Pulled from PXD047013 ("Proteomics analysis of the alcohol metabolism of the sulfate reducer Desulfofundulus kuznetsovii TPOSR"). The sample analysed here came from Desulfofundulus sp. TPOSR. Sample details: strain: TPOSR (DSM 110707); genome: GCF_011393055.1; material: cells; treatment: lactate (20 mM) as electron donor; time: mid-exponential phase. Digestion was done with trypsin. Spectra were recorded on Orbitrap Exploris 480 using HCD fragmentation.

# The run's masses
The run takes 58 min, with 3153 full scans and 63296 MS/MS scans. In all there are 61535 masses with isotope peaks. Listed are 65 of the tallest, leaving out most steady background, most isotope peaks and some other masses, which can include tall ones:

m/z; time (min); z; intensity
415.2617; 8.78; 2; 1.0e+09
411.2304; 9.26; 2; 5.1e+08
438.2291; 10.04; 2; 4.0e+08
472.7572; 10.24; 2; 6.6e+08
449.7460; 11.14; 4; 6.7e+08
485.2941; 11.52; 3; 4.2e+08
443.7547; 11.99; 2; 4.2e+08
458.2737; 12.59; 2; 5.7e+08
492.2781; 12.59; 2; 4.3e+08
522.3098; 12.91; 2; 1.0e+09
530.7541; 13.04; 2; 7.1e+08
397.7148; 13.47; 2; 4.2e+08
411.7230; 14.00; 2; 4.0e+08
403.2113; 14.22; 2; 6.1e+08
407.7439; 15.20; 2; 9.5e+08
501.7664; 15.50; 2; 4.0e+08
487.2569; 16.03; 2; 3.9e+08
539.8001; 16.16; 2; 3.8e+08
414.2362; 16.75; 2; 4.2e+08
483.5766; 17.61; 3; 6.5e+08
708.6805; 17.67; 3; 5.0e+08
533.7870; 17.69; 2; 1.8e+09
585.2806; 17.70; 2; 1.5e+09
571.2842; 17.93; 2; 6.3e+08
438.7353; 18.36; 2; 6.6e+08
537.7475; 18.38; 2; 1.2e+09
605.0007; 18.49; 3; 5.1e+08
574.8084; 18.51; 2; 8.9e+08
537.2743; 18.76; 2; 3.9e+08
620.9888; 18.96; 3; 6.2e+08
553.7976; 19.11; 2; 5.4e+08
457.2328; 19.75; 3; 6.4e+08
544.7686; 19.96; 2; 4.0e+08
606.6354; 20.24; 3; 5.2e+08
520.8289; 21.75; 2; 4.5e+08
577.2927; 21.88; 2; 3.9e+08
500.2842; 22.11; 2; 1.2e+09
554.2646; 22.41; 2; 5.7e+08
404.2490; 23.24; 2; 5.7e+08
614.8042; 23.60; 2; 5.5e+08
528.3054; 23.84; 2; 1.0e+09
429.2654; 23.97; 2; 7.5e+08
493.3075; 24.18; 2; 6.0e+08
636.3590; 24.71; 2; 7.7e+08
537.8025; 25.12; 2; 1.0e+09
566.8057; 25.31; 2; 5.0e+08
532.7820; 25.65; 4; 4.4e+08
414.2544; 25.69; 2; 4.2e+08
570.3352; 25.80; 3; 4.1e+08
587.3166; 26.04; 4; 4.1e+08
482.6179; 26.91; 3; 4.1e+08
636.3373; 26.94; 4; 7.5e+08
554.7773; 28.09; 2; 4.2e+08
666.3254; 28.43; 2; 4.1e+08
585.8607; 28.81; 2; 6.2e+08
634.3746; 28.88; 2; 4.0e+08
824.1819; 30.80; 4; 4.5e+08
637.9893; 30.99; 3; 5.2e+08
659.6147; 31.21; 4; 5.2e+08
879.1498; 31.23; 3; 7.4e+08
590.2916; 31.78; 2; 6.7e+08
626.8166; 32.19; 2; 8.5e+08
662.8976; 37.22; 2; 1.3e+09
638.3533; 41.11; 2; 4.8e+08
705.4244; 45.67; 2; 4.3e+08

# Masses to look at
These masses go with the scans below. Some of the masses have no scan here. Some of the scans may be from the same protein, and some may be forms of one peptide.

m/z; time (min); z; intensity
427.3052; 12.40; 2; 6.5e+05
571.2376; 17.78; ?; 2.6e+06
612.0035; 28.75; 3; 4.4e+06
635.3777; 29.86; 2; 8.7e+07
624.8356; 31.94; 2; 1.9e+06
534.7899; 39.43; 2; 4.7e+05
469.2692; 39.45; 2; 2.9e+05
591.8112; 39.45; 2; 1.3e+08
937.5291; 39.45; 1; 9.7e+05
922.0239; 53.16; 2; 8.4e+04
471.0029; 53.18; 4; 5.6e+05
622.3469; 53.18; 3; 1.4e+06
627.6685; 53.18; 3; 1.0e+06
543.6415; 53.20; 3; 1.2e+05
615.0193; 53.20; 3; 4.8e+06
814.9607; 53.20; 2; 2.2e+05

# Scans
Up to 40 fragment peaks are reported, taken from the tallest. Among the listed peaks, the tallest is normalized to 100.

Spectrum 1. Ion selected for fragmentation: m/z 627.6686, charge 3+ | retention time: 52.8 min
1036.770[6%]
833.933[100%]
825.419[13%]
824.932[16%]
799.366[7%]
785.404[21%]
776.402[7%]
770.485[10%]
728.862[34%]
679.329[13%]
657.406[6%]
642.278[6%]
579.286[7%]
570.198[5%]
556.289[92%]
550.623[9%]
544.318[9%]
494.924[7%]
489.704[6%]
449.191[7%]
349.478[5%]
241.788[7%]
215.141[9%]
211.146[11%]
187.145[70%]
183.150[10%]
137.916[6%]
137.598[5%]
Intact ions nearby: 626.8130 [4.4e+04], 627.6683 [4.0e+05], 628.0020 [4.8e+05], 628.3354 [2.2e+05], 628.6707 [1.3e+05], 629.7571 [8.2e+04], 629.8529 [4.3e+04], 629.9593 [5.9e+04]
Peptide matches:
1. TLPLVAEYADILQIGAR with a calcium ion in place of two protons (+37.947 Da); the site is not settled - fairly confident, 90%
Matched peaks: 833.933 y15++; 556.289 y15+++; 187.145 a2; 728.862 y13++; 785.404 y14++; 824.932 y15-H2O++; 679.329 y12++; 825.419 y15-NH3++; 211.146 LP internal; 183.150 LP-CO internal; 770.485 y7; 544.318 y5; 215.141 b2; 579.286 y10++; 776.402 y14-H2O++; 657.406 y6

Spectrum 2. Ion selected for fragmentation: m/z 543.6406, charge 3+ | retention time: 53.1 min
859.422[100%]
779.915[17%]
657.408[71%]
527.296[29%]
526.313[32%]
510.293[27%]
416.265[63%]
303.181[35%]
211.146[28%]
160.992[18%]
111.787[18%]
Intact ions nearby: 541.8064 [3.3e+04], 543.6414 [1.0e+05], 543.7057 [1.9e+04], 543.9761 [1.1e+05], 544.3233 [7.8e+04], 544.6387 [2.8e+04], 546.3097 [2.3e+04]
Peptide matches:
1. PLVAEYADILQIGAR - fairly confident, 90%
Matched peaks: 859.422 b8; 657.408 y6; 416.265 y4; 303.181 y3; 527.296 y5-NH3; 211.146 b2; 510.293 b5

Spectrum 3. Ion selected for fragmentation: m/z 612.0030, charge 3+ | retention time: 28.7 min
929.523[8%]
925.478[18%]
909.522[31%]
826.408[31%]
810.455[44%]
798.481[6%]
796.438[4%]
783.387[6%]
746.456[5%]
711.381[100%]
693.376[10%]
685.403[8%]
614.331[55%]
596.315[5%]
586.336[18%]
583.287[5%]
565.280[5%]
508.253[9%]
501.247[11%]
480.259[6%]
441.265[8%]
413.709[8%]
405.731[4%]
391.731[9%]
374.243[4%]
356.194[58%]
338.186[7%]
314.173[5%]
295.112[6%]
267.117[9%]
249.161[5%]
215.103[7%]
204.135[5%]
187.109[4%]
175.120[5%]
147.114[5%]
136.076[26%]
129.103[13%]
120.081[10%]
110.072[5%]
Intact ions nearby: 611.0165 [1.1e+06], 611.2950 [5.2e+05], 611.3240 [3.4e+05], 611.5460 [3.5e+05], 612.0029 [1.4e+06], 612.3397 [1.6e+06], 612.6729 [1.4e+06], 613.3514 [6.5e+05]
Peptide matches:
1. YLSHLPVVVDP(ox)SHGIGK - leaning, 70%
Matched peaks: 711.381 b6; 356.194 b6++; 614.331 b5; 810.455 b7; 826.408 y8; 909.522 b8; 136.076 Imm-Y; 586.336 a5; 925.478 y9; 129.103 y1-H2O; 501.247 b4; 693.376 b6-H2O; 508.253 P(ox)SHGI internal; 413.709 y8++; 215.103 VD internal; 338.186 LSH internal; 110.072 Imm-H; 565.280 P(ox)SHGIG internal; 204.135 y2; 314.173 VVD internal; 147.114 y1; 249.161 a2; 374.243 y4; 405.731 b7++; 187.109 y2-NH3

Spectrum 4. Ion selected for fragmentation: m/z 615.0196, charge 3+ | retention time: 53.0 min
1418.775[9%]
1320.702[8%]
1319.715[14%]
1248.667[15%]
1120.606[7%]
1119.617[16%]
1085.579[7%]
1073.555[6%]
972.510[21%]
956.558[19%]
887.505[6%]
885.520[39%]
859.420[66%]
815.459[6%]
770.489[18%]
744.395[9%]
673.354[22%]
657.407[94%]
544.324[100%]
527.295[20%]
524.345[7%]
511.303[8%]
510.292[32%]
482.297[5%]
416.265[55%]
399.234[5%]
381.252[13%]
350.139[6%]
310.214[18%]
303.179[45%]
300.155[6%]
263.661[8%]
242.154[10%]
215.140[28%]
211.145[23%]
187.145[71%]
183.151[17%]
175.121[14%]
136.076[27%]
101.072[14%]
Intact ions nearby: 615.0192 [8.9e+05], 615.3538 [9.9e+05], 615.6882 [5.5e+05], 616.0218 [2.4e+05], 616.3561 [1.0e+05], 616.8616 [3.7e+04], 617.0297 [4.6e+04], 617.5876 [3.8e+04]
Relative to scan 1, the neutral mass is about 37.95 Da lighter. Recurring here: scan 1's b2, y5, y6 and y7.
Peptide matches:
1. TLPLVAEYADILQIGAR - confident, 99%
Matched peaks: 544.324 y5; 657.407 y6; 187.145 a2; 416.265 y4; 303.179 y3; 885.520 y8; 510.292 PLVAE internal; 215.140 b2; 136.076 Imm-Y; 211.145 LP internal; 527.295 y5-NH3; 956.558 y9; 770.489 y7; 310.214 PLV internal; 183.151 LP-CO internal; 1119.617 y10; 1248.667 y11; 101.072 Imm-Q; 1319.715 y12; 175.121 y1; 381.252 PLVA internal; 242.154 LQ internal; 1418.775 y13; 524.345 b5; 350.139 YAD internal; 300.155 VAE internal; 1073.555 b10; 399.234 y4-NH3

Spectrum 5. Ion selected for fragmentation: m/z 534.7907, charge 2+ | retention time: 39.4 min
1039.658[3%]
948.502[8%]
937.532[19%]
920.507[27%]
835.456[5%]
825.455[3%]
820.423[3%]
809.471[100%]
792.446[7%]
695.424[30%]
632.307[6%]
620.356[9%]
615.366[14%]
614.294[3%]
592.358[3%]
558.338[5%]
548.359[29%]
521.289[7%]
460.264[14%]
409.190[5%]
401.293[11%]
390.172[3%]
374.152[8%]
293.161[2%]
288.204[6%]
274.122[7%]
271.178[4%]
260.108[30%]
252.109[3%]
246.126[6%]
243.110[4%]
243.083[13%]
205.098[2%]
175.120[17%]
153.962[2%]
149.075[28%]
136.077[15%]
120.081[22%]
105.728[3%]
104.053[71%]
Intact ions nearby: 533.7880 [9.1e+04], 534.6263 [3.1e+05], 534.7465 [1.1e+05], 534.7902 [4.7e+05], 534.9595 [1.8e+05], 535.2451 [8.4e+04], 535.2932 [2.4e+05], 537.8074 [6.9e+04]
Peptide matches:
1. MQNFFLLR - confident, 99%
Matched peaks: 809.471 y6; 104.053 Imm-M; 260.108 b2; 695.424 y5; 548.359 y4; 920.507 y7-NH3; 120.081 Imm-F; 937.532 y7; 175.120 y1; 243.083 b2-NH3; 401.293 y3; 374.152 b3; 792.446 y6-NH3; 288.204 y2; 409.190 NFF internal; 243.110 QN internal; 271.178 y2-NH3

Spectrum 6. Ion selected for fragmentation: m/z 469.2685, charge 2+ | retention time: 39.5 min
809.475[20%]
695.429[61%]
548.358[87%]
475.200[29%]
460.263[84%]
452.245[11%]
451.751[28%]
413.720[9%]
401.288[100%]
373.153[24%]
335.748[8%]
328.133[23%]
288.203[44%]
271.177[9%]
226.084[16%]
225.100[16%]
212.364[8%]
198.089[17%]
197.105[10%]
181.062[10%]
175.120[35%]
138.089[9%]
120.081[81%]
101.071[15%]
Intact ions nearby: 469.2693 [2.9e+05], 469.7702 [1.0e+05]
Against scan 5, this peptide measures about 131.04 Da lighter. The two peak together, so the shorter may have broken off the longer in the ion source. The peaks in common include that scan's y1, y2, y3, y4, y5 and y6.
Peptide matches:
1. QNFFLLR - confident, 99%
Matched peaks: 401.288 y3; 548.358 y4; 460.263 prec-H2O++; 120.081 Imm-F; 695.429 y5; 288.203 y2; 175.120 y1; 373.153 b3-NH3; 809.475 y6; 225.100 b2-H2O; 226.084 b2-NH3; 101.071 a1; 271.177 y2-NH3

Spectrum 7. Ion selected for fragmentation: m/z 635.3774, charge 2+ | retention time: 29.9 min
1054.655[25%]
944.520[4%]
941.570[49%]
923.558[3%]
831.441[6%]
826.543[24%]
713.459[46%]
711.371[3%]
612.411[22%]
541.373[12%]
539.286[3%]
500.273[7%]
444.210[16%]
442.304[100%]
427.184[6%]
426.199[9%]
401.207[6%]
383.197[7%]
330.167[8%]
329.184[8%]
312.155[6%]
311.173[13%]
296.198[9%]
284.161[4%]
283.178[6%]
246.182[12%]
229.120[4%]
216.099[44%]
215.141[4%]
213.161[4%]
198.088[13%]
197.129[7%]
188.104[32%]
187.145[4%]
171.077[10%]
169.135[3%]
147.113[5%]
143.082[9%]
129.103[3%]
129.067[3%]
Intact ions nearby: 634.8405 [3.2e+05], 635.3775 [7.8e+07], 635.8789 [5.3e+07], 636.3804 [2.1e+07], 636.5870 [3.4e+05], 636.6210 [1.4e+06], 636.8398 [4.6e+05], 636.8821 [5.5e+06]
Peptide matches:
1. NTLDLTAVPVVK - confident, 99%
Matched peaks: 442.304 y4; 941.570 y9; 713.459 y7; 216.099 b2; 188.104 a2; 1054.655 y10; 826.543 y8; 612.411 y6; 444.210 b4; 198.088 b2-H2O; 311.173 b3-H2O; 246.182 y2; 541.373 y5; 296.198 VPV internal; 426.199 b4-H2O; 329.184 b3; 330.167 TLD internal; 197.129 VP internal; 312.155 b3-NH3; 427.184 b4-NH3; 401.207 DLTA internal; 147.113 y1; 229.120 LD internal; 187.145 TL-CO internal; 215.141 TL internal; 169.135 VP-CO internal; 129.103 y1-H2O; 923.558 y9-H2O; 539.286 b5-H2O; 711.371 b7-H2O

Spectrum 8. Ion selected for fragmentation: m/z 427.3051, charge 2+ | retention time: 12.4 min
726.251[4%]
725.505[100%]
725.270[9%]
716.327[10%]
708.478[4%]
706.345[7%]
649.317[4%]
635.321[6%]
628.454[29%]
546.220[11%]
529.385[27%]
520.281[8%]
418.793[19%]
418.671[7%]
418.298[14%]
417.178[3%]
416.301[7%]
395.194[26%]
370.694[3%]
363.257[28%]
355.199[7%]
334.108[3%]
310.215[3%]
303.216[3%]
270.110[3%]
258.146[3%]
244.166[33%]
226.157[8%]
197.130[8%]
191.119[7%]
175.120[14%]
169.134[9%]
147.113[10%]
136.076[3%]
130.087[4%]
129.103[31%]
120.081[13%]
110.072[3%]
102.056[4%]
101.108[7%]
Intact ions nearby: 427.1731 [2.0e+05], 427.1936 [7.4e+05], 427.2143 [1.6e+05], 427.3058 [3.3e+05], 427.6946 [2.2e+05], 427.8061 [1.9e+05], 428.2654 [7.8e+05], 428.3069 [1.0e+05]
Peptide matches:
1. KPVLLKR - confident, 99%
Matched peaks: 725.505 y6; 628.454 y5; 363.257 y6++; 529.385 y4; 418.793 prec-NH3++; 175.120 y1; 418.298 prec-H2O++; 169.134 PV-CO internal; 226.157 b2; 197.130 PV internal; 416.301 y3; 101.108 a1; 708.478 y6-NH3; 303.216 y2; 310.215 PVL internal

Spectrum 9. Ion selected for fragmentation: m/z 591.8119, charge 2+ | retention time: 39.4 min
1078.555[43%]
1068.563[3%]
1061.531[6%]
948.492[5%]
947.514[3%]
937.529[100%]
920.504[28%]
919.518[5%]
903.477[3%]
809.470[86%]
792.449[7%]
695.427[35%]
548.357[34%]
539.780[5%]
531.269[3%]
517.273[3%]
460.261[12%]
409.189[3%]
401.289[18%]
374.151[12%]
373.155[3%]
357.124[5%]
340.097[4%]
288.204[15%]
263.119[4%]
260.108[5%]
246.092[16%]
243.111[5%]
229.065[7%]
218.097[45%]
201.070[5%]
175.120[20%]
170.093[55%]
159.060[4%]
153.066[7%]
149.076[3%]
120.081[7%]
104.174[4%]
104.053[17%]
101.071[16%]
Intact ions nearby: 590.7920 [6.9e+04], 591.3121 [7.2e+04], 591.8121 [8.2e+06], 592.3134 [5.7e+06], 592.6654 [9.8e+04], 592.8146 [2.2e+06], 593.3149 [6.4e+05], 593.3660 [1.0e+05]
Relative to scan 5, the neutral mass is about 114.04 Da heavier. The two peak together, so the shorter may have broken off the longer in the ion source. Recurring here: that scan's y1, y2, y3, y4, y5, y6 and y7. Shifted by that mass: that scan's b2 to 374.151 (b3 here).
Peptide matches:
1. NMQNFFLLR - confident, 99%
Matched peaks: 937.529 y7; 809.470 y6; 218.097 a2; 695.427 y5; 548.357 y4; 920.504 y7-NH3; 175.120 y1; 401.289 y3; 104.053 Imm-M; 246.092 b2; 101.071 Imm-Q; 288.204 y2; 374.151 b3; 229.065 b2-NH3; 120.081 Imm-F; 792.449 y6-NH3; 357.124 b3-NH3; 243.111 QN internal; 260.108 MQ internal; 409.189 NFF internal; 1068.563 y8

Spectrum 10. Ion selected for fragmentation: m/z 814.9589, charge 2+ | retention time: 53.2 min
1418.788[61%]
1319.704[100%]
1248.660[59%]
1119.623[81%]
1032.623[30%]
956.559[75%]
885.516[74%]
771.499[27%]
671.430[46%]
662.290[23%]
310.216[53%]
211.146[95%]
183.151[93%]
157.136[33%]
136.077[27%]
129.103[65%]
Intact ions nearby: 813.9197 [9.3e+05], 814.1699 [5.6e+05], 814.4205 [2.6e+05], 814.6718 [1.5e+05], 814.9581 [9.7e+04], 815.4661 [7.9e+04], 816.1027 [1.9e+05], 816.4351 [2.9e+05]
Against scan 4, the neutral mass is about 214.13 Da lighter. The two peak together, so the shorter may have broken off the longer in the ion source. Shared peaks include scan 4's y8, y9, y10, y11, y12 and y13. Shifted by that mass: scan 4's b5 to 310.216 (b3 here).
Peptide matches:
1. PLVAEYADILQIGAR - fairly confident, 90%
Matched peaks: 1319.704 y12; 211.146 b2; 183.151 a2; 1119.623 y10; 956.559 y9; 885.516 y8; 1418.788 y13; 1248.660 y11; 310.216 b3; 136.077 Imm-Y

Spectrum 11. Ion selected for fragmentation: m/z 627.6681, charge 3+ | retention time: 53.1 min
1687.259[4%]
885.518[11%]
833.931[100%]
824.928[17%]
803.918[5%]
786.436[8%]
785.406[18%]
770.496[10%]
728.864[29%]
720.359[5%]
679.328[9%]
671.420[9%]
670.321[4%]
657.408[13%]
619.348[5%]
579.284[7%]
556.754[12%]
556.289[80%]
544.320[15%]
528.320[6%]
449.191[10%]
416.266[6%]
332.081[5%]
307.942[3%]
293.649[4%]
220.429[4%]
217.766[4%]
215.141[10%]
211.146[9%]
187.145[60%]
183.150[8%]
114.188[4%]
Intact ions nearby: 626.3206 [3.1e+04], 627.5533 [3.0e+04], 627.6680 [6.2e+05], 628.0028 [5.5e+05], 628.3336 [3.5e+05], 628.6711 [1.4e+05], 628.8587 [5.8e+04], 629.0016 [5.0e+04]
Same precursor as scan 1 and at about the same time. A modification may sit on another residue here, which would move the fragments between the two sites. Shared peaks include scan 1's y5, y6, y7, y12++, y13++, y14++, y15++ and y15+++.
Peptide matches:
1. TLPLVAEYADILQIGAR, carrying a calcium ion in place of two protons (+37.947 Da) at an undetermined site - fairly confident, 90%
Matched peaks: 833.931 y15++; 556.289 y15+++; 187.145 a2; 728.864 y13++; 785.406 y14++; 824.928 y15-H2O++; 544.320 y5; 657.408 y6; 885.518 y8; 770.496 y7; 215.141 b2; 679.328 y12++; 211.146 LP internal; 183.150 LP-CO internal; 416.266 y4; 670.321 y12-H2O++

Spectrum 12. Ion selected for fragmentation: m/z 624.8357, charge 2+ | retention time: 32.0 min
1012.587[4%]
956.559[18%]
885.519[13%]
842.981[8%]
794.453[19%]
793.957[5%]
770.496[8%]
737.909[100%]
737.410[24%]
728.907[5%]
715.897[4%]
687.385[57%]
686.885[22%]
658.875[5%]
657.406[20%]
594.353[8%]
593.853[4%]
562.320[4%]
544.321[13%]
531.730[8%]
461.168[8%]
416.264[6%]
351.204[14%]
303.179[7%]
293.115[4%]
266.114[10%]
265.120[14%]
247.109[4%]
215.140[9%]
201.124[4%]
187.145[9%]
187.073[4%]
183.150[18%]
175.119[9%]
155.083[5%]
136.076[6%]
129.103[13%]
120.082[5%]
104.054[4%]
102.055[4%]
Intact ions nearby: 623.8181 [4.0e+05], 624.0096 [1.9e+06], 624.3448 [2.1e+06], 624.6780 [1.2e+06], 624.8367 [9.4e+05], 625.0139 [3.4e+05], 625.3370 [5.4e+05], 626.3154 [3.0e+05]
Against scan 2, the neutral mass is about 380.24 Da lighter. Recurring here: scan 2's y3, y4 and y6.
Peptide matches:
1. EYADILQIGAR - confident, 99%
Matched peaks: 657.406 y6; 956.559 y9; 265.120 a2; 885.519 y8; 544.321 y5; 175.119 y1; 461.168 b4-H2O; 770.496 y7; 303.179 y3; 136.076 Imm-Y; 416.264 y4; 102.055 a1; 293.115 b2

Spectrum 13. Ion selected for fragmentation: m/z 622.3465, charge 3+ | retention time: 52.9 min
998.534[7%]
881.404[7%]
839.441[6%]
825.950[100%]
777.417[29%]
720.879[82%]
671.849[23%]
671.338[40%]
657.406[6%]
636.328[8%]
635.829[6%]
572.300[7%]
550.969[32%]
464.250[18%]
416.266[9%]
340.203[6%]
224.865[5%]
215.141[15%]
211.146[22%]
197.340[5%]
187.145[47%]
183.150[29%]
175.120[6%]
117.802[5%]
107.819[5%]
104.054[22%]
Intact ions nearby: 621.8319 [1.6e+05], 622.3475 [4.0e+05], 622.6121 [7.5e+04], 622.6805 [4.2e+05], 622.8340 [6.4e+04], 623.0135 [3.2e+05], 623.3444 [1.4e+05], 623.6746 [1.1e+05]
Compared with scan 4, the neutral mass is about 21.98 Da heavier. Shared peaks include scan 4's b2, y1, y4 and y6.
Peptide matches:
1. TLPLVAEYADILQIGAR, carrying a sodium ion in place of a proton (+21.982 Da) at an undetermined site - fairly confident, 90%
Matched peaks: 825.950 y15++; 720.879 y13++; 187.145 a2; 671.338 y12++; 550.969 y15+++; 183.150 LP-CO internal; 777.417 y14++; 211.146 LP internal; 215.141 b2; 416.266 y4; 636.328 y11++ isotope; 657.406 y6; 175.120 y1; 635.829 y11++

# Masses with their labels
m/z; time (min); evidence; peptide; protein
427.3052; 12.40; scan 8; KPVLLKR; 3-deoxy-D-arabinoheptulosonate-7-phosphate synthase (A0A1M6HH23)
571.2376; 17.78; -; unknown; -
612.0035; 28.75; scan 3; YLSHLPVVVDP(ox)SHGIGK (uncertain); 3-deoxy-D-arabinoheptulosonate-7-phosphate synthase (A0A1M6HH23), if the peptide is right
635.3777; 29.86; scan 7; NTLDLTAVPVVK; 3-deoxy-D-arabinoheptulosonate-7-phosphate synthase (A0A1M6HH23)
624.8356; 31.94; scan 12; EYADILQIGAR; 3-deoxy-D-arabinoheptulosonate-7-phosphate synthase (A0A1M6HH23)
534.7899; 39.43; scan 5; MQNFFLLR; 3-deoxy-D-arabinoheptulosonate-7-phosphate synthase (A0A1M6HH23)
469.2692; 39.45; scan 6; QNFFLLR; 3-deoxy-D-arabinoheptulosonate-7-phosphate synthase (A0A1M6HH23)
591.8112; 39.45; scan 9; NMQNFFLLR; 3-deoxy-D-arabinoheptulosonate-7-phosphate synthase (A0A1M6HH23)
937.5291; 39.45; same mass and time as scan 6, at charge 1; QNFFLLR; 3-deoxy-D-arabinoheptulosonate-7-phosphate synthase (A0A1M6HH23)
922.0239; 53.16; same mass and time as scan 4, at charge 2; TLPLVAEYADILQIGAR; 3-deoxy-D-arabinoheptulosonate-7-phosphate synthase (A0A1M6HH23)
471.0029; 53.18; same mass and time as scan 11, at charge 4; TLPLVAEYADILQIGAR with a calcium ion in place of two protons (+37.947 Da); the site is not settled; 3-deoxy-D-arabinoheptulosonate-7-phosphate synthase (A0A1M6HH23)
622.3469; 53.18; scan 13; TLPLVAEYADILQIGAR with a sodium ion in place of a proton (+21.982 Da) (unlocalised); 3-deoxy-D-arabinoheptulosonate-7-phosphate synthase (A0A1M6HH23)
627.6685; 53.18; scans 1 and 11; TLPLVAEYADILQIGAR, carrying a calcium ion in place of two protons (+37.947 Da) at an undetermined site; 3-deoxy-D-arabinoheptulosonate-7-phosphate synthase (A0A1M6HH23)
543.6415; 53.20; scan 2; PLVAEYADILQIGAR; 3-deoxy-D-arabinoheptulosonate-7-phosphate synthase (A0A1M6HH23)
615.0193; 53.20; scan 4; TLPLVAEYADILQIGAR; 3-deoxy-D-arabinoheptulosonate-7-phosphate synthase (A0A1M6HH23)
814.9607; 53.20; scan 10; PLVAEYADILQIGAR; 3-deoxy-D-arabinoheptulosonate-7-phosphate synthase (A0A1M6HH23)

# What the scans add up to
- Scans 1, 2, 4, 5, 6, 7, 8, 9, 10, 11, 12 and 13: 8 peptides of 3-deoxy-D-arabinoheptulosonate-7-phosphate synthase (SAMN02745219_02016, A0A1M6HH23, Desulfofundulus thermosubterraneus). These scans cover residues 170-195, 202-208 and 248-259 of its 344 residues. Scan 3 may belong here too.